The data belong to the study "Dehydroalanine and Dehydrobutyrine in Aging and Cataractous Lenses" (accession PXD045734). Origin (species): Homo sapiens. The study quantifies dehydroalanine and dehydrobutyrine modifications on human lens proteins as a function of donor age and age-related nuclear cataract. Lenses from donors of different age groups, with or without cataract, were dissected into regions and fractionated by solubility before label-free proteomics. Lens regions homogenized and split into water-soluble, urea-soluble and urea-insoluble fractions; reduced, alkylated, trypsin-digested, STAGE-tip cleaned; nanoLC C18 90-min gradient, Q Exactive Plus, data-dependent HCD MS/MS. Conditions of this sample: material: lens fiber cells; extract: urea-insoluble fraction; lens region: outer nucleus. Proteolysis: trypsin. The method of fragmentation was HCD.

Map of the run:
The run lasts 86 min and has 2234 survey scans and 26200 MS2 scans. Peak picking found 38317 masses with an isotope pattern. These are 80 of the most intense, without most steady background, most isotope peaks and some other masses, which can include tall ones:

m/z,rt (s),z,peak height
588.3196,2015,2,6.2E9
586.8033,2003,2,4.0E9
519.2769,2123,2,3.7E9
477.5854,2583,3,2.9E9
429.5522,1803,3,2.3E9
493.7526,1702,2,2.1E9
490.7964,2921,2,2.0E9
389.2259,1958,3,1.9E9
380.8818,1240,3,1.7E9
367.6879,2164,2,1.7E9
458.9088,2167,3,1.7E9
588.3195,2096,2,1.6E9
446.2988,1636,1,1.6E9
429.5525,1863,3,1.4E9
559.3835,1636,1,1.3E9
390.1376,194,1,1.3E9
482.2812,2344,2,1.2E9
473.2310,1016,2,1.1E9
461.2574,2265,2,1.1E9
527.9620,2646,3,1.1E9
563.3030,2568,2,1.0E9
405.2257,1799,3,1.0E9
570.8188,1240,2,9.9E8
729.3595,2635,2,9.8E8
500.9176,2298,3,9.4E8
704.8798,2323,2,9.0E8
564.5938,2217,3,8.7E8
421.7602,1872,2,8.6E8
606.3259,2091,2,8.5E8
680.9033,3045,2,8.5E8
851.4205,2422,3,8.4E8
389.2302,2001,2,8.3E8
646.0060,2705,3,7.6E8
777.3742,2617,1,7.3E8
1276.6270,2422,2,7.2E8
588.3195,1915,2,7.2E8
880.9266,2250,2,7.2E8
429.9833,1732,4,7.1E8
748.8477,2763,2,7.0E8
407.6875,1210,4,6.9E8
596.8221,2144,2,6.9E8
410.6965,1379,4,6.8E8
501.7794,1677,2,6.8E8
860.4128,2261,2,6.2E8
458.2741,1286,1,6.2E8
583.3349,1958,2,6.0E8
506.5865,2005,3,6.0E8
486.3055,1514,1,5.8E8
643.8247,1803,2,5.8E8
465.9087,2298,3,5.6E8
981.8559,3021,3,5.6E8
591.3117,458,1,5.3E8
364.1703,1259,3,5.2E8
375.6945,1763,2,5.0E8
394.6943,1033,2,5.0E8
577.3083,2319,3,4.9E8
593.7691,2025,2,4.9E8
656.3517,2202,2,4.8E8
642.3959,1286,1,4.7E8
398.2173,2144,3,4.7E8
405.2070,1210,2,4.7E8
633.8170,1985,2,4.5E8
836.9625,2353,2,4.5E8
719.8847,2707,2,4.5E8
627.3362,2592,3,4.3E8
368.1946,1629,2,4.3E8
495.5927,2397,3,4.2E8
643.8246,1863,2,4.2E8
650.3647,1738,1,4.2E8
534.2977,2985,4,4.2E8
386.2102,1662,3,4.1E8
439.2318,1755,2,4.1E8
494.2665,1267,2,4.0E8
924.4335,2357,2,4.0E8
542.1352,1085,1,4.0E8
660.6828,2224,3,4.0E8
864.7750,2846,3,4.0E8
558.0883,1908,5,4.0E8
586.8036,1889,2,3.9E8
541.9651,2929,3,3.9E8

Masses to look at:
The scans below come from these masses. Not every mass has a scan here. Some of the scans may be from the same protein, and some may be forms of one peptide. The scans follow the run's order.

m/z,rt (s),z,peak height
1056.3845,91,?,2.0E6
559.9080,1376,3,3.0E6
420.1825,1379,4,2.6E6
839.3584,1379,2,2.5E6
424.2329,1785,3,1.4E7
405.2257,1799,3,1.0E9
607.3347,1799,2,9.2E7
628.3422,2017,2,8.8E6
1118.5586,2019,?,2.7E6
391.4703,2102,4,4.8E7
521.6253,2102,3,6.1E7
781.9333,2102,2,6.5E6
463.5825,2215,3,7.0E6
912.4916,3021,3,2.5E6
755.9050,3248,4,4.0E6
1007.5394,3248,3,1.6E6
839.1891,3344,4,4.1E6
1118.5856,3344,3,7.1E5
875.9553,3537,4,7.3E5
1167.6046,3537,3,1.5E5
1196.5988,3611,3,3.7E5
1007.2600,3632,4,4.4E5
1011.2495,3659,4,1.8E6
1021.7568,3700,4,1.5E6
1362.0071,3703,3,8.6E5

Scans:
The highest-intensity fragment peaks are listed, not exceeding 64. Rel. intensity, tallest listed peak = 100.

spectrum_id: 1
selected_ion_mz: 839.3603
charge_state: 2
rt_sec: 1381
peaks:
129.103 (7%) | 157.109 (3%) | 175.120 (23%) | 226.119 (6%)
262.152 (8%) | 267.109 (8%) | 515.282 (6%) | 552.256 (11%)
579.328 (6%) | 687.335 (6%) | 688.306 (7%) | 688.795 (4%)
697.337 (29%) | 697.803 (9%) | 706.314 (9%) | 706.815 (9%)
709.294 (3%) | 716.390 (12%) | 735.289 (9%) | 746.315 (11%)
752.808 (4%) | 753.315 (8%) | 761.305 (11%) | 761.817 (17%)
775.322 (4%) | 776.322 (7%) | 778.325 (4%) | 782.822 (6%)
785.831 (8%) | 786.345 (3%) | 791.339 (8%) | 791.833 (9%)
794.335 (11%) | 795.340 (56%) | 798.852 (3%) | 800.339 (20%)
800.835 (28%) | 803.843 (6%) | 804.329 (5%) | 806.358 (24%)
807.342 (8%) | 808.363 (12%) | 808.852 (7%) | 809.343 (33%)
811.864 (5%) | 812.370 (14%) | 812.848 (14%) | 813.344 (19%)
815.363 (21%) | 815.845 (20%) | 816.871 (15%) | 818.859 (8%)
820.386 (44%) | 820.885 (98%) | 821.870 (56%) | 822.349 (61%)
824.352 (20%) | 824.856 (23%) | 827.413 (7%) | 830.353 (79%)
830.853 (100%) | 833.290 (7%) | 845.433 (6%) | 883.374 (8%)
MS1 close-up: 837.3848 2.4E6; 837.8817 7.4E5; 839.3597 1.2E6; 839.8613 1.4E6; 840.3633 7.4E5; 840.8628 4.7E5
Peaks accounted for: {"175.120": "y1 +R", "262.152": "y2 +S", "579.328": "y5 +GFI", "716.390": "y6 +H", "883.374": "y7 +E[Cation:Ca]", "706.314": "y11^2", "267.109": "b2 +HE", "552.256": "b4 +ER", "795.340": "b6 +QD", "157.109": "y1-H2O", "697.803": "y11-NH3^2", "761.817": "y12-H2O^2", "778.325": "b6-NH3", "830.353": "parent-H2O^2", "830.853": "parent-NH3^2", "706.815": "y11^2 iso1"}
Ranking: {"HEERQDEHGFISR, carrying a calcium ion in place of two protons (+37.947 Da) at an undetermined site": "90%"}
From: Alpha-crystallin B chain (CRYAB, P02511)

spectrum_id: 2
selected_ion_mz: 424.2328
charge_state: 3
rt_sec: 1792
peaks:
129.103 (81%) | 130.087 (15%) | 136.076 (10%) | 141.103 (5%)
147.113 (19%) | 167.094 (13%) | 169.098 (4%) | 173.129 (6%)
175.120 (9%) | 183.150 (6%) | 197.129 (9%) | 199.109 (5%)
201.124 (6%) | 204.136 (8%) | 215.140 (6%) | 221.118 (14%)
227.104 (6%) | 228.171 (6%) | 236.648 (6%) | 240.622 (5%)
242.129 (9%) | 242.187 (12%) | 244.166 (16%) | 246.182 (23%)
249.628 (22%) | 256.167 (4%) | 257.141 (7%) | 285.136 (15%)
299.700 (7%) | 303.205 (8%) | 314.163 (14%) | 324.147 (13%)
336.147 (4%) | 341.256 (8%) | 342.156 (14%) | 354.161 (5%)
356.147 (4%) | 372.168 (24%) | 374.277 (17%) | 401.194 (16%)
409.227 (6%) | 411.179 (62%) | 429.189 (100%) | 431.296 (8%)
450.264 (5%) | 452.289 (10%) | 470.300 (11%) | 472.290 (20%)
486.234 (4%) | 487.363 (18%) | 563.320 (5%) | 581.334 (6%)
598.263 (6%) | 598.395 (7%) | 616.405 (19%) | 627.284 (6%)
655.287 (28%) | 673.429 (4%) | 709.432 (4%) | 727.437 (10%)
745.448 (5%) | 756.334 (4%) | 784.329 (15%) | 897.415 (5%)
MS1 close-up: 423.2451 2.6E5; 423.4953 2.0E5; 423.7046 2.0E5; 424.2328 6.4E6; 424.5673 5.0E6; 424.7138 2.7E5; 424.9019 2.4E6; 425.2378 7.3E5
Peaks accounted for: {"147.113": "y1 +K", "246.182": "y2 +V", "374.277": "y3 +K", "487.363": "y4 +L", "616.405": "y5 +E", "745.448": "y6 +E", "342.156": "b2 +[Carbamidomethyl]-HF", "429.189": "b3 +S", "655.287": "b5 +PE", "784.329": "b6 +E", "897.415": "b7 +L", "129.103": "y1-H2O", "130.087": "y1-NH3", "228.171": "y2-H2O", "598.395": "y5-H2O", "299.700": "y5-H2O^2", "727.437": "y6-H2O", "324.147": "b2-H2O", "411.179": "b3-H2O", "167.094": "a1", "314.163": "a2", "401.194": "a3", "756.334": "a6", "199.109": "int. PE-CO", "227.104": "int. PE", "242.187": "int. LK", "341.256": "int. LKV", "356.147": "int. PEE", "470.300": "int. ELKV"}
Ranking: {"[Carbamidomethyl]-HFSPEELKVK": "65%", "H[Carbamidomethyl]FSPEELKVK": "10%", "none of these": "25%"}
The site of the modification is ambiguous.
From: Alpha-crystallin B chain (CRYAB, P02511), if the peptide is right

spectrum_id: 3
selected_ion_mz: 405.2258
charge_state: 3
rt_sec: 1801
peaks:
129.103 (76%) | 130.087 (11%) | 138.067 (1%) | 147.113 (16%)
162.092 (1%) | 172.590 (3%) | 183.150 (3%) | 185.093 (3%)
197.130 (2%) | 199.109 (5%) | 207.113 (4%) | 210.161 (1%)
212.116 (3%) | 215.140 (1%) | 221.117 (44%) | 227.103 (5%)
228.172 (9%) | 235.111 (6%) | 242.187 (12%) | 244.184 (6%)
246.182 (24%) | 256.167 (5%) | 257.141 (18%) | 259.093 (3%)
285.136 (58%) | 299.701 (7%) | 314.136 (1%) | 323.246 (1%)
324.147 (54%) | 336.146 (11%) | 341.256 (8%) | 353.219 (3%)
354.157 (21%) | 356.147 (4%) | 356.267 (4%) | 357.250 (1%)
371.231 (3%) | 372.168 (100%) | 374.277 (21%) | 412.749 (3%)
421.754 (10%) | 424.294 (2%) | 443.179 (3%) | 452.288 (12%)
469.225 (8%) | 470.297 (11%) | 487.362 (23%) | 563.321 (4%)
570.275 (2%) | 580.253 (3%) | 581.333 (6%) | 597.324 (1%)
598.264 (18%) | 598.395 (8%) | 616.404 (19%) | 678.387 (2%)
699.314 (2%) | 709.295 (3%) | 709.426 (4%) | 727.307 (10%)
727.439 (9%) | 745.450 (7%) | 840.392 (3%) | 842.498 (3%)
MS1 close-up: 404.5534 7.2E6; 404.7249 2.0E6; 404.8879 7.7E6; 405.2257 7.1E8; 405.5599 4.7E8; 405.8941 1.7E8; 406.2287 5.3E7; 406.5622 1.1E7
Peaks accounted for: {"147.113": "y1 +K", "246.182": "y2 +V", "374.277": "y3 +K", "487.362": "y4 +L", "244.184": "y4^2", "616.404": "y5 +E", "745.450": "y6 +E", "842.498": "y7 +P", "421.754": "y7^2", "285.136": "b2 +HF", "372.168": "b3 +S", "469.225": "b4 +P", "598.264": "b5 +E", "727.307": "b6 +E", "840.392": "b7 +L", "129.103": "y1-H2O", "130.087": "y1-NH3", "228.172": "y2-H2O", "356.267": "y3-H2O", "357.250": "y3-NH3", "598.395": "y5-H2O", "299.701": "y5-H2O^2", "727.439": "y6-H2O", "412.749": "y7-H2O^2", "354.157": "b3-H2O", "580.253": "b5-H2O", "709.295": "b6-H2O", "257.141": "a2", "699.314": "a6", "185.093": "int. SP", "199.109": "int. PE-CO", "207.113": "int. FS-CO", "227.103": "int. PE", "235.111": "int. FS", "242.187": "int. LK", "259.093": "int. EE", "314.136": "int. SPE", "341.256": "int. LKV", "353.219": "int. ELK-H2O", "356.147": "int. PEE", "371.231": "int. ELK", "443.179": "int. SPEE", "470.297": "int. ELKV", "597.324": "int. PEELK"}
Ranking: {"HFSPEELKVK": "99%"}
From: Alpha-crystallin B chain (CRYAB, P02511)

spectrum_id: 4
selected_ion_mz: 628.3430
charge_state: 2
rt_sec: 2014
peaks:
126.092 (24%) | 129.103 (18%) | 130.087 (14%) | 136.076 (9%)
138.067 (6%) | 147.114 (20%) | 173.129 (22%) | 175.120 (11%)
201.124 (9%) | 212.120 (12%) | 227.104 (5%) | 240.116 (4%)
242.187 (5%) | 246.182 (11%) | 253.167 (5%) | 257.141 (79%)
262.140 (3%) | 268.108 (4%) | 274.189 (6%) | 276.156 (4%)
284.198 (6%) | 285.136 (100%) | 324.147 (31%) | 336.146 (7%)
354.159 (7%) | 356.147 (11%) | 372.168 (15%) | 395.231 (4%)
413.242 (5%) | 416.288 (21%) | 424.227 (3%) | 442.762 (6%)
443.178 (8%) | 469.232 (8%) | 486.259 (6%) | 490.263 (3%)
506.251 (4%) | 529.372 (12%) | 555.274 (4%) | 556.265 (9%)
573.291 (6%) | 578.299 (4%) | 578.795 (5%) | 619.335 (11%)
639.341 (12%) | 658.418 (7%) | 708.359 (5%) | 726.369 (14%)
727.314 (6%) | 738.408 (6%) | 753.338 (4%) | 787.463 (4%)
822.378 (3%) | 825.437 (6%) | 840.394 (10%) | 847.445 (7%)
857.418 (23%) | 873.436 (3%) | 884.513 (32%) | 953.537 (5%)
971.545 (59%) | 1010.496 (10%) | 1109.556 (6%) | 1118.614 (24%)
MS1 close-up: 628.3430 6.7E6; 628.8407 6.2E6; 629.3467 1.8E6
Relative to scan 3, this peptide measures about 42.02 Da heavier. Shared peaks include that scan's b2, b3, b6, b7, y1 and y2. Moved by the same mass: scan 3's y3 to 416.288, y4 to 529.372, y5 to 658.418, y6 to 787.463, y7 to 884.513.
Peaks accounted for: {"147.114": "y1 +K", "246.182": "y2 +V", "416.288": "y3 +K[Acetyl]", "529.372": "y4 +L", "658.418": "y5 +E", "787.463": "y6 +E", "884.513": "y7 +P", "442.762": "y7^2", "971.545": "y8 +S", "1118.614": "y9 +F", "285.136": "b2 +HF", "372.168": "b3 +S", "727.314": "b6 +PEE", "840.394": "b7 +L", "1010.496": "b8 +K[Acetyl]", "129.103": "y1-H2O", "130.087": "y1-NH3", "953.537": "y8-H2O", "354.159": "b3-H2O", "822.378": "b7-H2O", "257.141": "a2", "619.335": "parent-H2O^2", "227.104": "int. PE", "284.198": "int. LK[Acetyl]", "356.147": "int. PEE", "395.231": "int. ELK[Acetyl]-H2O", "413.242": "int. ELK[Acetyl]", "443.178": "int. SPEE", "469.232": "int. PEEL", "639.341": "int. PEELK[Acetyl]", "738.408": "int. PEELK[Acetyl]V", "126.092": "immonium K(ac)-NH3"}
Ranking: {"HFSPEELK[Acetyl]VK": "90%"}
From: Alpha-crystallin B chain (CRYAB, P02511)

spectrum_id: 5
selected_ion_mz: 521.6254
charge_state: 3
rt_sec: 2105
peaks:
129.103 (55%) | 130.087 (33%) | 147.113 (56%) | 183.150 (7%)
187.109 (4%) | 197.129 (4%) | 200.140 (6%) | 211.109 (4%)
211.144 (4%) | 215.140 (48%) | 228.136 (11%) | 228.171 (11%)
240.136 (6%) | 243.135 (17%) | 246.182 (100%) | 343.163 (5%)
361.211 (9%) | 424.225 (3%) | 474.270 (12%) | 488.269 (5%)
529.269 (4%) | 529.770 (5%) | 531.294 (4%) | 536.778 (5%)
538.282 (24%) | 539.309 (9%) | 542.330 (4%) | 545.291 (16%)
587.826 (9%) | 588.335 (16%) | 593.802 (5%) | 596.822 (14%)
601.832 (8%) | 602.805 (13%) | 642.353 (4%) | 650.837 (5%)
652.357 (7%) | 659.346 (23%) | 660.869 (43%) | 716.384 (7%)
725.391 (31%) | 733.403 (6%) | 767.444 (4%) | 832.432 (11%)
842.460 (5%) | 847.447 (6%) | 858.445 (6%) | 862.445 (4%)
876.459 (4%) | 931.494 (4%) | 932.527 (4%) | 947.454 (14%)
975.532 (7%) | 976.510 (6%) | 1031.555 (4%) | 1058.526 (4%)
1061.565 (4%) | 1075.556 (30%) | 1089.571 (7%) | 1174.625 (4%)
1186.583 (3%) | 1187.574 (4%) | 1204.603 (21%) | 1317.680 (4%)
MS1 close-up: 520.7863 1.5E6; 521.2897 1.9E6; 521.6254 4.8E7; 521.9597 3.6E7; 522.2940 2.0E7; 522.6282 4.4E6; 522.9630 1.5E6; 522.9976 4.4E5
Peaks accounted for: {"147.113": "y1 +K", "246.182": "y2 +V", "361.211": "y3 +D", "588.335": "y5 +NL", "539.309": "y9^2", "596.822": "y10^2 +D", "660.869": "y11^2 +K", "725.391": "y12^2 +E", "243.135": "b2 +LE", "642.353": "b5 +KDR", "876.459": "b7 +FS", "975.532": "b8 +V", "488.269": "b8^2", "1089.571": "b9 +N", "545.291": "b9^2", "601.832": "b10^2 +L", "1317.680": "b11 +D", "659.346": "b11^2", "129.103": "y1-H2O", "130.087": "y1-NH3", "228.171": "y2-H2O", "1174.625": "y10-H2O", "652.357": "y11-NH3^2", "716.384": "y12-H2O^2", "858.445": "b7-H2O", "536.778": "b9-NH3^2", "650.837": "b11-NH3^2", "215.140": "a2", "187.109": "int. SV", "200.140": "int. NL-CO", "228.136": "int. NL", "343.163": "int. NLD"}
Ranking: {"LEKDRFSVNLDVK": "99%"}
From: Alpha-crystallin B chain (CRYAB, P02511)

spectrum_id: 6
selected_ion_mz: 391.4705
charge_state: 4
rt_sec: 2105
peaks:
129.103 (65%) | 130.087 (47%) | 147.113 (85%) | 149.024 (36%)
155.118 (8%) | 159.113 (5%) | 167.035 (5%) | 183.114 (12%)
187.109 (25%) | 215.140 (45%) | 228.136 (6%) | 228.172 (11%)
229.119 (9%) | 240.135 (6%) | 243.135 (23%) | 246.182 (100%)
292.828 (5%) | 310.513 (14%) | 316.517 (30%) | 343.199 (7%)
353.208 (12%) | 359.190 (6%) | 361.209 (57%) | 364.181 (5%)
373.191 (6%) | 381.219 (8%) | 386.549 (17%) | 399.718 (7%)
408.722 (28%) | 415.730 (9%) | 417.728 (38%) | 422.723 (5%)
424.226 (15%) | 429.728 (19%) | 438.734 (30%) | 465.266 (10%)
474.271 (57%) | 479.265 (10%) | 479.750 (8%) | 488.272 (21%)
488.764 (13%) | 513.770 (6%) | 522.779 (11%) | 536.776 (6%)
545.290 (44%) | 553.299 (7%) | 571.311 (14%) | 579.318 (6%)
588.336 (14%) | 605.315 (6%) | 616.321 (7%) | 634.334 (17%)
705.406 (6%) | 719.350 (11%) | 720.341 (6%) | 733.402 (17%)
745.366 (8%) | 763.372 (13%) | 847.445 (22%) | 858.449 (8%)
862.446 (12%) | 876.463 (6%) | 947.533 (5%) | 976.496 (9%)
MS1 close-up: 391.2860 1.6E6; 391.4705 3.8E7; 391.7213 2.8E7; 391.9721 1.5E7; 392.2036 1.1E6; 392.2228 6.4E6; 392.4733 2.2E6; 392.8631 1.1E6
Same neutral mass as scan 5, in a different charge state and at about the same time. The peaks in common include scan 5's b2, b7, b8^2, b9^2, y1, y2, y3 and y5.
Peaks accounted for: {"147.113": "y1 +K", "246.182": "y2 +V", "361.209": "y3 +D", "588.336": "y5 +NL", "243.135": "b2 +LE", "876.463": "b7", "438.734": "b7^2", "292.828": "b7^3", "488.272": "b8^2 +V", "545.290": "b9^2 +N", "129.103": "y1-H2O", "130.087": "y1-NH3", "228.172": "y2-H2O", "343.199": "y3-H2O", "571.311": "y5-NH3", "858.449": "b7-H2O", "429.728": "b7-H2O^2", "479.265": "b8-H2O^2", "536.776": "b9-NH3^2", "215.140": "a2", "159.113": "int. SV-CO", "187.109": "int. SV", "228.136": "int. NL", "229.119": "int. LD"}
Ranking: {"LEKDRFSVNLDVK": "99%"}
From: Alpha-crystallin B chain (CRYAB, P02511)

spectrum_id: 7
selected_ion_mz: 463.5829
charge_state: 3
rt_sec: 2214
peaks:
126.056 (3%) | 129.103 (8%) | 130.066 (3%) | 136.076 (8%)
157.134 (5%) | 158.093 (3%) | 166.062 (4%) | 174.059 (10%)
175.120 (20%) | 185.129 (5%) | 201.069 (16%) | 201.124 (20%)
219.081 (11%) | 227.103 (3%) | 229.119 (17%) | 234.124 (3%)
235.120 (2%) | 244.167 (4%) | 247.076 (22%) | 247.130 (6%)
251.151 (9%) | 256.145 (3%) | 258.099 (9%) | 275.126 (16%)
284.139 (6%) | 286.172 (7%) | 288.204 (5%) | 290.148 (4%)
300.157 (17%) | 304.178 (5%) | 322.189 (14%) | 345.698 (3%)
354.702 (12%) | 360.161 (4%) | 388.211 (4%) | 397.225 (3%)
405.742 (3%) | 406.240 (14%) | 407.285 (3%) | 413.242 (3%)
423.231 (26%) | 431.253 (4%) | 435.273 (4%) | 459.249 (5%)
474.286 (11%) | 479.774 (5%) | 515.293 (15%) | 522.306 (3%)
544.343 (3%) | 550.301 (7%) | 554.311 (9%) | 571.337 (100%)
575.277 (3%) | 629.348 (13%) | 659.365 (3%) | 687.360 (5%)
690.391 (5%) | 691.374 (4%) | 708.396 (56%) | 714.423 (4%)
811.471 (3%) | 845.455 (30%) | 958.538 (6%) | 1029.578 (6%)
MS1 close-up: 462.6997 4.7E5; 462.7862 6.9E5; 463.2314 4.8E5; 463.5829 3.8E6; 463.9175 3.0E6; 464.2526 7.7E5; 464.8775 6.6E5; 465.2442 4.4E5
Peaks accounted for: {"175.120": "y1 +R", "288.204": "y2 +I", "474.286": "y3 +W", "571.337": "y4 +P", "286.172": "y4^2", "708.396": "y5 +H", "354.702": "y5^2", "845.455": "y6 +H", "423.231": "y6^2", "958.538": "y7 +I", "479.774": "y7^2", "1029.578": "y8 +A", "515.293": "y8^2", "629.348": "y10^2 +DI", "247.076": "b2 +MD", "360.161": "b3 +I", "158.093": "y1-NH3", "554.311": "y4-NH3", "691.374": "y5-NH3", "219.081": "a2", "157.134": "int. IA-CO", "185.129": "int. IA", "201.124": "int. DI-CO", "229.119": "int. DI", "235.120": "int. HP", "247.130": "int. HH-CO", "251.151": "int. IH", "256.145": "int. PW-CO", "275.126": "int. HH", "284.139": "int. PW", "300.157": "int. DIA", "322.189": "int. AIH", "388.211": "int. IHH", "397.225": "int. PWI", "413.242": "int. DIAI", "435.273": "int. IAIH", "459.249": "int. AIHH"}
Ranking: {"MDIAIHHPWIR": "99%"}
From: Alpha-crystallin B chain (CRYAB, P02511)

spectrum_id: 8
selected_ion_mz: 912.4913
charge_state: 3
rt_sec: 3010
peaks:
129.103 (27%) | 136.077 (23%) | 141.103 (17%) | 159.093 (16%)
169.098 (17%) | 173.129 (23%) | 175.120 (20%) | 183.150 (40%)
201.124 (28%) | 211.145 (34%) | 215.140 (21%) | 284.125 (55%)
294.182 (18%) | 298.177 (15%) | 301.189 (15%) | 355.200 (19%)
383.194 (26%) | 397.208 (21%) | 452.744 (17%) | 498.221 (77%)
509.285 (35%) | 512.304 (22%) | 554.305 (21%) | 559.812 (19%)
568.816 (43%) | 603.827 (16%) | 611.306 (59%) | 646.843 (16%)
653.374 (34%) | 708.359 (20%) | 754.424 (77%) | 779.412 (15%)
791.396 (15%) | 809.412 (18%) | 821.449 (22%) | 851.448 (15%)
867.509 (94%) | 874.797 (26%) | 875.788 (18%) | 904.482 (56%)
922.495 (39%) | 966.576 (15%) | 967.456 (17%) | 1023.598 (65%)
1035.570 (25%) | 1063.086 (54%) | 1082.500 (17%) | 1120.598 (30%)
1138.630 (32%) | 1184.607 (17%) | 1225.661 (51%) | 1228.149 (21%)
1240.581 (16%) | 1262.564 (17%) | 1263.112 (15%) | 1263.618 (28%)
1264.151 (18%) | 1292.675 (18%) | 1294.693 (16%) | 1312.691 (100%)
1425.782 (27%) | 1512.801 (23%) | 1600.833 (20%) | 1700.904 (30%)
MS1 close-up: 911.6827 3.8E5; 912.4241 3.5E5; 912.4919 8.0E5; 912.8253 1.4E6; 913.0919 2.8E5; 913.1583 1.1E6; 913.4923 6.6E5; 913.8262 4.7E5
Peaks accounted for: {"554.305": "y5", "653.374": "y6 +V", "754.424": "y7 +T", "867.509": "y8 +L", "966.576": "y9 +V", "1023.598": "y10 +G", "512.304": "y10^2", "1138.630": "y11 +D", "1225.661": "y12 +S", "1312.691": "y13 +S", "1425.782": "y14 +L", "1512.801": "y15 +S", "1700.904": "y17 +TS", "1063.086": "y21^2", "1120.598": "y22^2 +D", "874.797": "y26^3", "211.145": "b2 +IP", "397.208": "b4 +AD", "611.306": "b6 +VD", "708.359": "b7 +P", "821.449": "b8 +L", "922.495": "b9 +T", "1035.570": "b10 +I", "129.103": "y1-H2O", "1294.693": "y13-H2O", "904.482": "b9-H2O", "1292.675": "b13-H2O", "183.150": "a2", "141.103": "int. PA-CO", "169.098": "int. PA", "173.129": "int. SL-CO", "201.124": "int. SL", "215.140": "int. LT", "284.125": "int. PAD", "383.194": "int. PADV", "498.221": "int. PADVD"}
Ranking: {"IPADVDPLTITSSLSSDGVLTVN[Ammonia-loss]GPRK": "65%", "none of these": "35%"}
From: Alpha-crystallin B chain (CRYAB, P02511), if the peptide is right

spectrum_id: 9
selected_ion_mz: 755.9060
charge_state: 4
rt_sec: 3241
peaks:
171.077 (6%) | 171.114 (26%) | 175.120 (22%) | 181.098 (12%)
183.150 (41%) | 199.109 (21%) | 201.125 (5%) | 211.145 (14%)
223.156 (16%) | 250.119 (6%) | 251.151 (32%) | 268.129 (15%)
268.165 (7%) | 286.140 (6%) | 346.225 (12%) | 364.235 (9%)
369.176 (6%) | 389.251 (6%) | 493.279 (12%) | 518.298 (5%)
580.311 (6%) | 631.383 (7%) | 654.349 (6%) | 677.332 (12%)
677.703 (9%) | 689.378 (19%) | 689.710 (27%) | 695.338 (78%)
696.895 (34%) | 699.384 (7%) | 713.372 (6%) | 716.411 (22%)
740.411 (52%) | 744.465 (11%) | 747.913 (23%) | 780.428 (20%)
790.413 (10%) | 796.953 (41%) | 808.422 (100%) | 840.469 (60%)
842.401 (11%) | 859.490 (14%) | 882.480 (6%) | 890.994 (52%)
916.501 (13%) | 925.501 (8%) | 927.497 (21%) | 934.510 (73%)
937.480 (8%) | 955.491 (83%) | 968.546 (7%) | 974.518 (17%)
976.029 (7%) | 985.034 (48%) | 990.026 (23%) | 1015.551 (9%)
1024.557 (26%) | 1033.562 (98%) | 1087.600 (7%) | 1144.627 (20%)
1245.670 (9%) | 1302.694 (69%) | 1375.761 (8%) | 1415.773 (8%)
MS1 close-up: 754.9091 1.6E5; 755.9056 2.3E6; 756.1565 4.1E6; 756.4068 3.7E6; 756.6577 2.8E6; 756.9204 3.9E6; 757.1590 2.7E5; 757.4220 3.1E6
Peaks accounted for: {"175.120": "y1 +R", "716.411": "y6", "696.895": "y11^2", "740.411": "y12^2 +S", "796.953": "y13^2 +L", "840.469": "y14^2 +S", "890.994": "y15^2 +T", "934.510": "y16^2 +S", "985.034": "y17^2 +T", "1033.562": "y18^2 +P", "689.378": "y18^3", "251.151": "b2 +HL", "364.235": "b3 +L", "493.279": "b4 +E", "580.311": "b5 +S", "695.338": "b6 +D", "808.422": "b7 +L", "955.491": "b8 +F", "699.384": "y6-NH3", "1375.761": "y11-NH3", "882.480": "y15-NH3^2", "925.501": "y16-H2O^2", "976.029": "y17-H2O^2", "1024.557": "y18-H2O^2", "346.225": "b3-H2O", "677.332": "b6-H2O", "790.413": "b7-H2O", "937.480": "b8-H2O", "223.156": "a2", "780.428": "a7", "927.497": "a8", "171.114": "int. PT-CO", "181.098": "int. PT-H2O", "199.109": "int. PT", "201.125": "int. SL", "268.129": "int. PTS-H2O", "286.140": "int. PTS", "689.710": "y18^3 iso1"}
Ranking: {"HLLESDLFPTSTSLSPFYLRPPSFLR": "99%"}
From: Alpha-crystallin B chain (CRYAB, P02511)

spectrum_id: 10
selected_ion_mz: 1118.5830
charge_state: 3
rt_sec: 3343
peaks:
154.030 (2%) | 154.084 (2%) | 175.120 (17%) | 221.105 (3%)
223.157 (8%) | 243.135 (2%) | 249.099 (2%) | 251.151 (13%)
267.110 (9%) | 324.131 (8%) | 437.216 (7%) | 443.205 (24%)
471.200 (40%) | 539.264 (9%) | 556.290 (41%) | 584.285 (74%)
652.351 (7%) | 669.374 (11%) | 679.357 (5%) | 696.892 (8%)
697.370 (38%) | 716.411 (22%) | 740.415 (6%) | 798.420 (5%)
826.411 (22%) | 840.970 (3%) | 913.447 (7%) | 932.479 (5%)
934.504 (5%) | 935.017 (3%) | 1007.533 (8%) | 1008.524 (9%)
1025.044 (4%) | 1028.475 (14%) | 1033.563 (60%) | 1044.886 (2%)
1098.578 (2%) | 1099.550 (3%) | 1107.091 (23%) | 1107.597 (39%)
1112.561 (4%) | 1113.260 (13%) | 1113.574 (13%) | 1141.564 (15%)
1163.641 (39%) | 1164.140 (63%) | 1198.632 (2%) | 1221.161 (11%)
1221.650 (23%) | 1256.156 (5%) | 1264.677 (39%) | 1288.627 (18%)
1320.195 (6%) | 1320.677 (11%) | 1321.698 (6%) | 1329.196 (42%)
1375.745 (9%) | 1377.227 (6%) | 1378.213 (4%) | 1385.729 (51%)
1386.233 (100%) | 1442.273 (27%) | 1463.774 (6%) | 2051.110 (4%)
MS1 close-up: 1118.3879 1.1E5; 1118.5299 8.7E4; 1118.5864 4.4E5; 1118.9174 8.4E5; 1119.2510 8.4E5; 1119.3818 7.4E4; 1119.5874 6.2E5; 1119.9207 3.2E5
Against scan 9, this peptide measures about 333.13 Da heavier. Recurring here: that scan's y1, y6, y11^2, y12^2, y16^2 and y18^2. Shifted by that mass: that scan's b2 to 584.285 (b5 here), b3 to 697.370 (b6 here), b4 to 826.411 (b7 here), b5 to 913.447 (b8 here), b6 to 1028.475 (b9 here).
Peaks accounted for: {"175.120": "y1 +R", "716.411": "y6", "696.892": "y11^2", "740.415": "y12^2 +S", "934.504": "y16^2", "1033.563": "y18^2 +PT", "1107.091": "y19^2 +F", "1163.641": "y20^2 +L", "1221.161": "y21^2 +D", "1264.677": "y22^2 +S", "1329.196": "y23^2 +E", "1385.729": "y24^2 +L", "1442.273": "y25^2 +L", "1007.533": "y26^3 +H", "471.200": "b4", "584.285": "b5 +L", "697.370": "b6 +L", "826.411": "b7 +E", "913.447": "b8 +S", "1028.475": "b9 +D", "1141.564": "b10 +L", "1288.627": "b11 +F", "1375.745": "y11-NH3", "1025.044": "y18-NH3^2", "1098.578": "y19-NH3^2", "1256.156": "y22-NH3^2", "1320.195": "y23-H2O^2", "1320.677": "y23-NH3^2", "1377.227": "y24-NH3^2", "679.357": "b6-H2O", "443.205": "a4", "556.290": "a5", "669.374": "a6", "798.420": "a7", "223.157": "int. HL-CO", "243.135": "int. LE", "249.099": "int. EH-H2O", "251.151": "int. HL", "267.110": "int. EH", "324.131": "int. GEH", "437.216": "int. GEHL", "1107.597": "y19^2 iso1", "1164.140": "y20^2 iso1", "1386.233": "y24^2 iso1"}
Ranking: {"FGEHLLESDLFPTSTSLSPFYLRPPSFLR": "90%"}
From: Alpha-crystallin B chain (CRYAB, P02511)

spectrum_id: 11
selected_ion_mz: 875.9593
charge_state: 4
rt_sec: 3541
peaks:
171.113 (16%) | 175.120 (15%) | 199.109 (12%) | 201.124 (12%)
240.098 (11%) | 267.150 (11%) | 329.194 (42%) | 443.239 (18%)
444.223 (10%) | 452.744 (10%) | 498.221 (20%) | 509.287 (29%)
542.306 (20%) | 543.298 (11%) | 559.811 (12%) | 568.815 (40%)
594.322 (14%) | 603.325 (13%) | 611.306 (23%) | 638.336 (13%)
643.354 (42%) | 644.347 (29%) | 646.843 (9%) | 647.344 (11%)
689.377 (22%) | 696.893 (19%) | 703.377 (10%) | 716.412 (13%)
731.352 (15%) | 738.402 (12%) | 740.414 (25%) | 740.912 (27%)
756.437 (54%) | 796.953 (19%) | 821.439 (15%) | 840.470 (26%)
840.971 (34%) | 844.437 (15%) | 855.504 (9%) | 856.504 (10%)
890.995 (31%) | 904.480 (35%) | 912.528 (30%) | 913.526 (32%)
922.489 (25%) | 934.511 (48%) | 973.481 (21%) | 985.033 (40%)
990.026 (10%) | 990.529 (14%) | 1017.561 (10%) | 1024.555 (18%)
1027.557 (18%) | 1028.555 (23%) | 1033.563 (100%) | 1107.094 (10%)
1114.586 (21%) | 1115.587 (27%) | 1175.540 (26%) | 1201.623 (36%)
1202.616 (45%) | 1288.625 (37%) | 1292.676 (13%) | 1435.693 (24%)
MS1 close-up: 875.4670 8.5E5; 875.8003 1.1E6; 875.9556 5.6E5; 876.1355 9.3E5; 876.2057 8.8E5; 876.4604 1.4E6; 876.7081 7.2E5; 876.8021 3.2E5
Relative to scan 10, this peptide measures about 147.08 Da heavier. Recurring here: that scan's y1, y6, y11^2, y12^2, y16^2, y18^2 and y19^2. Shifted by that mass: that scan's b5 to 731.352 (b6 here), b6 to 844.437 (b7 here), b7 to 973.481 (b8 here), b9 to 1175.540 (b10 here), b10 to 1288.625 (b11 here).
Peaks accounted for: {"175.120": "y1 +R", "716.412": "y6", "696.893": "y11^2", "740.414": "y12^2 +S", "796.953": "y13^2 +L", "840.470": "y14^2 +S", "890.995": "y15^2 +T", "934.511": "y16^2 +S", "985.033": "y17^2 +T", "1033.563": "y18^2 +P", "689.377": "y18^3", "1107.094": "y19^2 +F", "738.402": "y19^3", "731.352": "b6", "844.437": "b7 +L", "973.481": "b8 +E", "1175.540": "b10 +SD", "1288.625": "b11 +L", "1435.693": "b12 +F", "1024.555": "y18-H2O^2", "267.150": "a2", "740.912": "y12^2 iso1", "840.971": "y14^2 iso1"}
Ranking: {"FFGEHLLESDLFPTSTSLSPFYLRPPSFLR": "99%"}
From: Alpha-crystallin B chain (CRYAB, P02511)

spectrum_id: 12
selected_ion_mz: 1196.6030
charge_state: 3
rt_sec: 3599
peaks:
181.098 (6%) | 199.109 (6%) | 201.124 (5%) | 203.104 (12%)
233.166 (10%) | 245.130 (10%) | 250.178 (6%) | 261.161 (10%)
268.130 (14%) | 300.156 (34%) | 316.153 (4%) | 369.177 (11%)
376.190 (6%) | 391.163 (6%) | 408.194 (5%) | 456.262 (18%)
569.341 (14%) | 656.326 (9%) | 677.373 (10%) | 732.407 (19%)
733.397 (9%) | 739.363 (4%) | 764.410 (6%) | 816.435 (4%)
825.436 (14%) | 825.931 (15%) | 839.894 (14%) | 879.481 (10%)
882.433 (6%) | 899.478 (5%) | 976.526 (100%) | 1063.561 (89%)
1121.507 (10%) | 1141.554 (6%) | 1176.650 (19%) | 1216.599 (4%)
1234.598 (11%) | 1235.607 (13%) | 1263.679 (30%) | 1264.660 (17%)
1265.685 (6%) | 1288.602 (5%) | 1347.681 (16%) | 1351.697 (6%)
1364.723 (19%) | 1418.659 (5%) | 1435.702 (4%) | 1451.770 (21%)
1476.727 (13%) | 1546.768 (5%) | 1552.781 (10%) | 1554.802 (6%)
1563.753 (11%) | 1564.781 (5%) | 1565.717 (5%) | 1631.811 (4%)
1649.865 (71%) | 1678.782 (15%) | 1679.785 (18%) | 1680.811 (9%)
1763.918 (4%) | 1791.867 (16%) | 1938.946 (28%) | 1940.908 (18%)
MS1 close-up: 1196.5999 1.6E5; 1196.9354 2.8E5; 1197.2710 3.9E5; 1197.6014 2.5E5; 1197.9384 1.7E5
Peaks accounted for: {"203.104": "y2 +PS", "300.156": "y3 +P", "456.262": "y4 +R", "569.341": "y5 +L", "732.407": "y6 +Y", "879.481": "y7 +F", "976.526": "y8 +P", "1063.561": "y9 +S", "1176.650": "y10 +L", "1263.679": "y11 +S", "1364.723": "y12 +T", "1451.770": "y13 +S", "1552.781": "y14 +T", "1649.865": "y15 +P", "825.436": "y15^2", "261.161": "b2 +LF", "376.190": "b3 +D", "1121.507": "b9", "1234.598": "b10 +L", "1347.681": "b11 +L", "1476.727": "b12 +E", "1563.753": "b13 +S", "1678.782": "b14 +D", "839.894": "b14^2", "1791.867": "b15 +L", "1938.946": "b16 +F", "816.435": "y15-H2O^2", "1216.599": "b10-H2O", "233.166": "a2", "181.098": "int. PT-H2O", "199.109": "int. PT", "201.124": "int. SL", "245.130": "int. FP", "316.153": "int. SDL", "391.163": "int. FDQ", "408.194": "int. PFY", "825.931": "y15^2 iso1", "1235.607": "b10 iso1", "1679.785": "b14 iso1"}
Ranking: {"LFDQFFGEHLLESDLFPTSTSLSPFYLRPPS": "99%"}
From: Alpha-crystallin B chain (CRYAB, P02511)

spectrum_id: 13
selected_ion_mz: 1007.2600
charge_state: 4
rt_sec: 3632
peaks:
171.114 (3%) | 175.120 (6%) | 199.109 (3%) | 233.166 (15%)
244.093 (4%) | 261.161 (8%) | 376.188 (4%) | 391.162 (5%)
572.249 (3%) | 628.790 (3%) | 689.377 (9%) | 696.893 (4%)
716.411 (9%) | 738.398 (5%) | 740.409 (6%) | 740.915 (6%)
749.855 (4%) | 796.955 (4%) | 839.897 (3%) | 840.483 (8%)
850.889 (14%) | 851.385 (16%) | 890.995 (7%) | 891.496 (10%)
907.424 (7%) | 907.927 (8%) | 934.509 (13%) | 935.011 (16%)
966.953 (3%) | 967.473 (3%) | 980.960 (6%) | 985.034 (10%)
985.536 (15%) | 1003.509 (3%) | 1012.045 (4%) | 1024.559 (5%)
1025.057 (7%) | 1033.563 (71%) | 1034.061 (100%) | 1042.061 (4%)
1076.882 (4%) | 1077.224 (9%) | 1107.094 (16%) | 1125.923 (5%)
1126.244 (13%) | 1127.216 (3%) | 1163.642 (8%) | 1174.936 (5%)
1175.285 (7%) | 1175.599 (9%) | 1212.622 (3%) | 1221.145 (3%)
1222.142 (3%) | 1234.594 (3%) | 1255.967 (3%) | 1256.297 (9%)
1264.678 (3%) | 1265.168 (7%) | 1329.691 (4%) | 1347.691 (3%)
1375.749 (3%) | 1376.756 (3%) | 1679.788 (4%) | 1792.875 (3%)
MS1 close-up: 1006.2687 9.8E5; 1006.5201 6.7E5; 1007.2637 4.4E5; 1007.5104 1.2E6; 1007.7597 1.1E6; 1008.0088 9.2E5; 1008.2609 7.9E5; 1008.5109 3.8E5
Relative to scan 12, this peptide measures about 438.22 Da heavier. Recurring here: that scan's b2, b3, b10 and b11.
Peaks accounted for: {"175.120": "y1 +R", "716.411": "y6", "696.893": "y11^2", "740.409": "y12^2 +S", "796.955": "y13^2 +L", "890.995": "y15^2 +TS", "934.509": "y16^2 +S", "985.034": "y17^2 +T", "1033.563": "y18^2 +P", "689.377": "y18^3", "1107.094": "y19^2 +F", "738.398": "y19^3", "1163.642": "y20^2 +L", "1221.145": "y21^2 +D", "1264.678": "y22^2 +S", "1076.882": "y28^3", "1125.923": "y29^3 +F", "1174.936": "y30^3 +F", "1255.967": "y32^3 +DQ", "261.161": "b2 +LF", "376.188": "b3 +D", "1234.594": "b10", "1347.691": "b11 +L", "749.855": "b12^2 +E[Cation:Na]", "850.889": "b14^2 +SD", "907.424": "b15^2 +L", "980.960": "b16^2 +F", "1375.749": "y11-NH3", "1024.559": "y18-H2O^2", "1025.057": "y18-NH3^2", "1212.622": "y21-NH3^2", "233.166": "a2", "171.114": "int. PT-CO", "199.109": "int. PT", "244.093": "int. DQ", "391.162": "int. FDQ", "740.915": "y12^2 iso1", "851.385": "b14^2 iso1", "891.496": "y15^2 iso1", "907.927": "b15^2 iso1", "935.011": "y16^2 iso1", "985.536": "y17^2 iso1", "1034.061": "y18^2 iso1", "1077.224": "y28^3 iso1", "1256.297": "y32^3 iso1", "1376.756": "y11-NH3 iso1"}
Ranking: {"LFDQFFGEHLLESDLFPTSTSLSPFYLRPPSFLR + a sodium ion in place of a proton (+21.982 Da) (site open)": "90%"}
From: Alpha-crystallin B chain (CRYAB, P02511)

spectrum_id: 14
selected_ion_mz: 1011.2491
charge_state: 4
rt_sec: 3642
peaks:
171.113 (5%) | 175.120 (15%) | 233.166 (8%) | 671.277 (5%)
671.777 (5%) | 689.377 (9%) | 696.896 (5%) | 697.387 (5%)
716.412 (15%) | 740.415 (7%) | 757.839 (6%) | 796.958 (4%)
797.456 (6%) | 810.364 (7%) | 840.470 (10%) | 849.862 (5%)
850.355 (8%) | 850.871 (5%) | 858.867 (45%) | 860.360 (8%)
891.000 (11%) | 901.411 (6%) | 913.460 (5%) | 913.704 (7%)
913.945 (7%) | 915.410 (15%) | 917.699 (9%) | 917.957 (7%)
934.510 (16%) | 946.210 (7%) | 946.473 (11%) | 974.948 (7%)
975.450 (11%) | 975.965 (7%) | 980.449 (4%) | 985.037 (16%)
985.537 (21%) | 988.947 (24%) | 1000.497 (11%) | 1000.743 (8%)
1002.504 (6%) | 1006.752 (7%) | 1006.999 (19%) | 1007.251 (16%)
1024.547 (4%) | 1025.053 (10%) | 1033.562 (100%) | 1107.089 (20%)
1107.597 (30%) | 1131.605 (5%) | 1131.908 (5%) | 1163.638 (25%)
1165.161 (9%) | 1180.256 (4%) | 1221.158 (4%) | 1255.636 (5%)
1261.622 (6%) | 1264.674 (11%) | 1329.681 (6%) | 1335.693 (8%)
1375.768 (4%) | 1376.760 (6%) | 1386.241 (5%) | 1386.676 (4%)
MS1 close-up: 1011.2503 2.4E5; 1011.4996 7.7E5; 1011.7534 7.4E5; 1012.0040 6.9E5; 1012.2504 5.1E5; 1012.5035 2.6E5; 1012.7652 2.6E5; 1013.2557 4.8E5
Peaks accounted for: {"175.120": "y1 +R", "716.412": "y6", "696.896": "y11^2", "740.415": "y12^2 +S", "796.958": "y13^2 +L", "840.470": "y14^2 +S", "891.000": "y15^2 +T", "934.510": "y16^2 +S", "985.037": "y17^2 +T", "1033.562": "y18^2 +P", "689.377": "y18^3", "1107.089": "y19^2 +F", "1163.638": "y20^2 +L", "1221.158": "y21^2 +D", "1264.674": "y22^2 +S", "1180.256": "y30^3", "946.210": "y32^4 +DQ", "757.839": "b12^2", "858.867": "b14^2 +SD", "915.410": "b15^2 +L", "988.947": "b16^2 +F", "1375.768": "y11-NH3", "1025.053": "y18-NH3^2", "849.862": "b14-H2O^2", "850.355": "b14-NH3^2", "233.166": "a2", "1006.752": "parent-H2O^4", "1006.999": "parent-NH3^4", "797.456": "y13^2 iso1", "985.537": "y17^2 iso1", "1007.251": "parent-NH3^4 iso1", "1107.597": "y19^2 iso1", "1376.760": "y11-NH3 iso1"}
Ranking: {"LFDQFFGEHLLESDLFPTSTSLSPFYLRPPSFLR with a calcium ion in place of two protons (+37.947 Da) (unlocalised)": "40%", "none of these": "60%"}
From: Alpha-crystallin B chain (CRYAB, P02511), if the peptide is right

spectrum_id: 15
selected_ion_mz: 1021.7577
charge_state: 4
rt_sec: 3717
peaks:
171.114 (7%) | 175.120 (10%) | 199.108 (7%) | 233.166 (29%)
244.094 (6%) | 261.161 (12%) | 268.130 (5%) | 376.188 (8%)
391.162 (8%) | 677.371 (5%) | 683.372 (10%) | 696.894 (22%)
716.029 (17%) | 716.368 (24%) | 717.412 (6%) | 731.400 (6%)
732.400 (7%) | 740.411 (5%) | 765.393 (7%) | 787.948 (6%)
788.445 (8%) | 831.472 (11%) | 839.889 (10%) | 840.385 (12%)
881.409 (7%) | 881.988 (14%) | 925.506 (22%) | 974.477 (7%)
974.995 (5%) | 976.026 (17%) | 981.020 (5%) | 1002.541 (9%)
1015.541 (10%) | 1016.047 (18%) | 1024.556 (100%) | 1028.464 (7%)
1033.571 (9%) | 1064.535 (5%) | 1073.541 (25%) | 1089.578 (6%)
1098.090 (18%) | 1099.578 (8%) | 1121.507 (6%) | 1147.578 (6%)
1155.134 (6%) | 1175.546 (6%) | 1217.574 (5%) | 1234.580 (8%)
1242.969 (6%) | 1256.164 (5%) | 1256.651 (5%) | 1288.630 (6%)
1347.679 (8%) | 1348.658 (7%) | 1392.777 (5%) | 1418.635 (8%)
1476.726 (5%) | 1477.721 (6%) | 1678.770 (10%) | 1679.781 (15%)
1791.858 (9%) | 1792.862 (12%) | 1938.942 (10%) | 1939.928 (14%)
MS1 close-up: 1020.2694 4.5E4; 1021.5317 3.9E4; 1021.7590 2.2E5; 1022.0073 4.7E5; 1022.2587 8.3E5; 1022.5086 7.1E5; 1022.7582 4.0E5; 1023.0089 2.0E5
Compared with scan 13, this peptide measures about 57.99 Da heavier. Recurring here: scan 13's b2, b3, b10, b11, y1 and y11^2.
Peaks accounted for: {"175.120": "y1 +R", "1392.777": "y11", "696.894": "y11^2", "974.477": "y16^2", "1073.541": "y18^2 +PT", "716.029": "y18^3", "261.161": "b2 +LF", "376.188": "b3 +D", "1121.507": "b9", "1234.580": "b10 +L", "1347.679": "b11 +L", "1476.726": "b12 +E", "1678.770": "b14 +SD", "839.889": "b14^2", "1791.858": "b15 +L", "1938.942": "b16 +F", "731.400": "y12-H3PO4^2", "787.948": "y13-H3PO4^2", "831.472": "y14-H3PO4^2", "881.988": "y15-H3PO4^2", "925.506": "y16-H3PO4^2", "976.026": "y17-H3PO4^2", "1024.556": "y18-H3PO4^2", "1064.535": "y18-H2O^2", "1098.090": "y19-H3PO4^2", "1217.574": "b10-NH3", "233.166": "a2", "171.114": "int. PT-CO", "199.108": "int. PT", "244.094": "int. DQ", "391.162": "int. FDQ", "716.368": "y18^3 iso1", "788.445": "y13-H3PO4^2 iso1", "840.385": "b14^2 iso1", "1477.721": "b12 iso1", "1679.781": "b14 iso1", "1792.862": "b15 iso1"}
Ranking: {"LFDQFFGEHLLESDLFPTSTSLS[Phospho]PFYLRPPSFLR": "95%"}
From: Alpha-crystallin B chain (CRYAB, P02511)

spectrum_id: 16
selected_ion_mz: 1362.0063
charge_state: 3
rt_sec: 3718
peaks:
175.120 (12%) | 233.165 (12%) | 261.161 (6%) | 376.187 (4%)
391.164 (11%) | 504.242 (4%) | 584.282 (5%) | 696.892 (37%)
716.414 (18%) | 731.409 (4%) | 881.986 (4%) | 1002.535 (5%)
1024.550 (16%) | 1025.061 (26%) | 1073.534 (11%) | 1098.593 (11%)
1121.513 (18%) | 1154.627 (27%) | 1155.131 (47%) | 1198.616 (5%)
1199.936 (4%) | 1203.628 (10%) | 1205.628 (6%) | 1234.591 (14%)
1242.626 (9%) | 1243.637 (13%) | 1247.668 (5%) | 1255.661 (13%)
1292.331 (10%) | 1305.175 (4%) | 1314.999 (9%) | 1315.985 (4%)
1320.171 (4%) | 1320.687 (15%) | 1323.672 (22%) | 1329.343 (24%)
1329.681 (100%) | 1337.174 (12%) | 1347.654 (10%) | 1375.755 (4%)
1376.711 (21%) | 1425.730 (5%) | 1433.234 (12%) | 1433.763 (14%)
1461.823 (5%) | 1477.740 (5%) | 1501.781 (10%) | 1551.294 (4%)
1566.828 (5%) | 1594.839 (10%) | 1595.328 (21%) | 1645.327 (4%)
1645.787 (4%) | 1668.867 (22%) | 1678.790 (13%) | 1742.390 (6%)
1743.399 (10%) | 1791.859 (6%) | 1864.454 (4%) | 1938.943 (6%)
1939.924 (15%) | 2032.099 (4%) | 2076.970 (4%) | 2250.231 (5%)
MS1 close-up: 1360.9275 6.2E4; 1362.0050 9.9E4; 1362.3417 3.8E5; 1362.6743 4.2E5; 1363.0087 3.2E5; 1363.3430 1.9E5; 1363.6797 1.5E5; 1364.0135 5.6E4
The same neutral mass as scan 15, at another charge and at about the same time. Shared peaks include that scan's b10, b11, b14, b15, b16, y1, y11^2 and y18^2.
Peaks accounted for: {"175.120": "y1 +R", "716.414": "y6", "696.892": "y11^2", "1073.534": "y18^2", "1203.628": "y20^2 +LF", "1425.730": "y24^2", "261.161": "b2 +LF", "376.187": "b3 +D", "504.242": "b4 +Q", "1121.513": "b9", "1234.591": "b10 +L", "1347.654": "b11 +L", "1678.790": "b14 +ESD", "1791.859": "b15 +L", "1938.943": "b16 +F", "1375.755": "y11-NH3", "1461.823": "y12-H3PO4", "731.409": "y12-H3PO4^2", "881.986": "y15-H3PO4^2", "1024.550": "y18-H3PO4^2", "1154.627": "y20-H3PO4^2", "1255.661": "y22-H3PO4^2", "1320.171": "y23-H3PO4^2", "1376.711": "y24-H3PO4^2", "1501.781": "y26-H3PO4^2", "1594.839": "y28-H3PO4^2", "1329.681": "b11-H2O", "233.165": "a2", "1329.343": "parent-H3PO4^3", "391.164": "int. FDQ", "1025.061": "y18-H3PO4^2 iso1", "1155.131": "y20-H3PO4^2 iso1", "1595.328": "y28-H3PO4^2 iso1"}
Ranking: {"LFDQFFGEHLLESDLFPTSTSLS[Phospho]PFYLRPPSFLR": "95%"}
From: Alpha-crystallin B chain (CRYAB, P02511)

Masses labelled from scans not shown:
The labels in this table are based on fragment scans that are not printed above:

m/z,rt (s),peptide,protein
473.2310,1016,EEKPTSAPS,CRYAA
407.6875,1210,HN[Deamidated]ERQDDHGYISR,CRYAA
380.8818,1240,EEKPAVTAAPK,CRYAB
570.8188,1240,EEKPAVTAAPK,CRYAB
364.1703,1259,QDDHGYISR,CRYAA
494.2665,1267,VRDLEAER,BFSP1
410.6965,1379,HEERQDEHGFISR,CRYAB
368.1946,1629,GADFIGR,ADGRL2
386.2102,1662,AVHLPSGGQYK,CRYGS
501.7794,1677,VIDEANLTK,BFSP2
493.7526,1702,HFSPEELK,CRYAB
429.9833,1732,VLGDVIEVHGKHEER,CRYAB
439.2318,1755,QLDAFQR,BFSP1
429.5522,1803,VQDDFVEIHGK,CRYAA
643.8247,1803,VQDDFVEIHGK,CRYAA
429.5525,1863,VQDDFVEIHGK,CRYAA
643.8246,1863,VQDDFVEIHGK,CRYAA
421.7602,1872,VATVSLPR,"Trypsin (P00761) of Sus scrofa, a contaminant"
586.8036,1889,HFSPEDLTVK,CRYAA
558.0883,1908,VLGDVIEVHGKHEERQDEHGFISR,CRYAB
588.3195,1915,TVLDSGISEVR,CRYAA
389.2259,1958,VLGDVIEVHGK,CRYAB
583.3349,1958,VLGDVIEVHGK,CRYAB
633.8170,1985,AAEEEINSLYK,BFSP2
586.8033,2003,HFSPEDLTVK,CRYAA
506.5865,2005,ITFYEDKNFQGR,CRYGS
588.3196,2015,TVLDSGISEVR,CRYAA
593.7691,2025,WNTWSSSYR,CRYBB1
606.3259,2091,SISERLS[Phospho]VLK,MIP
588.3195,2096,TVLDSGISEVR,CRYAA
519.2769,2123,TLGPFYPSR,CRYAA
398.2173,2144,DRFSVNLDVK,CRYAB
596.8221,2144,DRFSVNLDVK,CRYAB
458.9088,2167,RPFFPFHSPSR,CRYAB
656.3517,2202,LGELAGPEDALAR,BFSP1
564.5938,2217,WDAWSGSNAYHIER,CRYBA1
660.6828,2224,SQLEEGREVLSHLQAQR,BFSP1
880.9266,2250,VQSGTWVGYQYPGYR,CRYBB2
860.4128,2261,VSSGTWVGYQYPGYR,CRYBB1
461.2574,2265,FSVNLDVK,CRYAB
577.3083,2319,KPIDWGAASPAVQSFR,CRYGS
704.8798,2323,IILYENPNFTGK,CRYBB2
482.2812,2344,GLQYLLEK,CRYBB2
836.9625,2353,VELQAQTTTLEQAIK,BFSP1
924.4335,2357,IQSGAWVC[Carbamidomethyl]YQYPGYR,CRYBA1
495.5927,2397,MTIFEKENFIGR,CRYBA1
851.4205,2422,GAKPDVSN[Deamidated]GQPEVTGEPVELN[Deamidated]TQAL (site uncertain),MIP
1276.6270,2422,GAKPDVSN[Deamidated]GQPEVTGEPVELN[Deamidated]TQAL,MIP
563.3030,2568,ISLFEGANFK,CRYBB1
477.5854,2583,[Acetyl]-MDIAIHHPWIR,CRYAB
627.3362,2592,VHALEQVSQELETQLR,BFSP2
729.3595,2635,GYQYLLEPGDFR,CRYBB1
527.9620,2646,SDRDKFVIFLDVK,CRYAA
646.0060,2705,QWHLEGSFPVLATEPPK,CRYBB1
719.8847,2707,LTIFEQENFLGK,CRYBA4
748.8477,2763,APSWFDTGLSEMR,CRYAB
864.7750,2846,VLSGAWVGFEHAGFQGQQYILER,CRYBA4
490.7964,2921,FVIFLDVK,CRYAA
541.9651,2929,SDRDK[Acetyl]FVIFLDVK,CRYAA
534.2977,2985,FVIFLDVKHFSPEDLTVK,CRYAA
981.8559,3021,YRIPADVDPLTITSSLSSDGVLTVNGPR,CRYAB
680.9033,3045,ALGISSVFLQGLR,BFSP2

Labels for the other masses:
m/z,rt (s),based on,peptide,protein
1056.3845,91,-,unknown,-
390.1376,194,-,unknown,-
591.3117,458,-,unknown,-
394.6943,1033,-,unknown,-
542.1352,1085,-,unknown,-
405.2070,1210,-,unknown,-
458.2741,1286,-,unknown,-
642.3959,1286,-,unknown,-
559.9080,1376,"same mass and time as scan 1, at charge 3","HEERQDEHGFISR, carrying a calcium ion in place of two protons (+37.947 Da) at an undetermined site",CRYAB
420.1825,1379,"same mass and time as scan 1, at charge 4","HEERQDEHGFISR plus a calcium ion in place of two protons (+37.947 Da), site not determined",CRYAB
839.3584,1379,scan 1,HEERQDEHGFISR with a calcium ion in place of two protons (+37.947 Da) (unlocalised),CRYAB
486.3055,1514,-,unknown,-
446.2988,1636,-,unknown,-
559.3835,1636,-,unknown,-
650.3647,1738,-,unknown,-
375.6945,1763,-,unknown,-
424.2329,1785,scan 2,[Carbamidomethyl]-HFSPEELKVK (uncertain),"CRYAB, if the peptide is right"
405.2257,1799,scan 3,HFSPEELKVK,CRYAB
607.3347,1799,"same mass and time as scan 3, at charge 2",HFSPEELKVK,CRYAB
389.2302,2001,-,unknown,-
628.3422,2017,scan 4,HFSPEELK[Acetyl]VK,CRYAB
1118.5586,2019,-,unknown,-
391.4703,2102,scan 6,LEKDRFSVNLDVK,CRYAB
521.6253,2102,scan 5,LEKDRFSVNLDVK,CRYAB
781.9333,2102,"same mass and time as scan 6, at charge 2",LEKDRFSVNLDVK,CRYAB
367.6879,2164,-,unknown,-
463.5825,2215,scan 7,MDIAIHHPWIR,CRYAB
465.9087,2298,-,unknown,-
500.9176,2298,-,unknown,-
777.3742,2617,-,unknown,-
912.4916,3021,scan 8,IPADVDPLTITSSLSSDGVLTVN[Ammonia-loss]GPRK (uncertain),"CRYAB, if the peptide is right"
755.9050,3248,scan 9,HLLESDLFPTSTSLSPFYLRPPSFLR,CRYAB
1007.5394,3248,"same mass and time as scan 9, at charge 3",HLLESDLFPTSTSLSPFYLRPPSFLR,CRYAB
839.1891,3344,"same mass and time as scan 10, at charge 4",FGEHLLESDLFPTSTSLSPFYLRPPSFLR,CRYAB
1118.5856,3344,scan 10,FGEHLLESDLFPTSTSLSPFYLRPPSFLR,CRYAB
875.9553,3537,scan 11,FFGEHLLESDLFPTSTSLSPFYLRPPSFLR,CRYAB
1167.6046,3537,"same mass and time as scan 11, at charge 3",FFGEHLLESDLFPTSTSLSPFYLRPPSFLR,CRYAB
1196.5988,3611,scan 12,LFDQFFGEHLLESDLFPTSTSLSPFYLRPPS,CRYAB
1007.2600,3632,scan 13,"LFDQFFGEHLLESDLFPTSTSLSPFYLRPPSFLR, carrying a sodium ion in place of a proton (+21.982 Da) at an undetermined site",CRYAB
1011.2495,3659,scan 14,LFDQFFGEHLLESDLFPTSTSLSPFYLRPPSFLR with a calcium ion in place of two protons (+37.947 Da) (unlocalised) (only a guess),"CRYAB, if the peptide is right"
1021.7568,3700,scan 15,LFDQFFGEHLLESDLFPTSTSLS[Phospho]PFYLRPPSFLR,CRYAB
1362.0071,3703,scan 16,LFDQFFGEHLLESDLFPTSTSLS[Phospho]PFYLRPPSFLR,CRYAB

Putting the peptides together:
- Scans 1, 3, 4, 5, 6, 7, 9, 10, 11, 12, 13, 15 and 16: 9 peptides of Alpha-crystallin B chain (CRYAB, P02511). These scans cover residues 1-11, 23-56, 70-92 and 104-116 of its 175 residues. Scans 2, 8 and 14 may belong here too.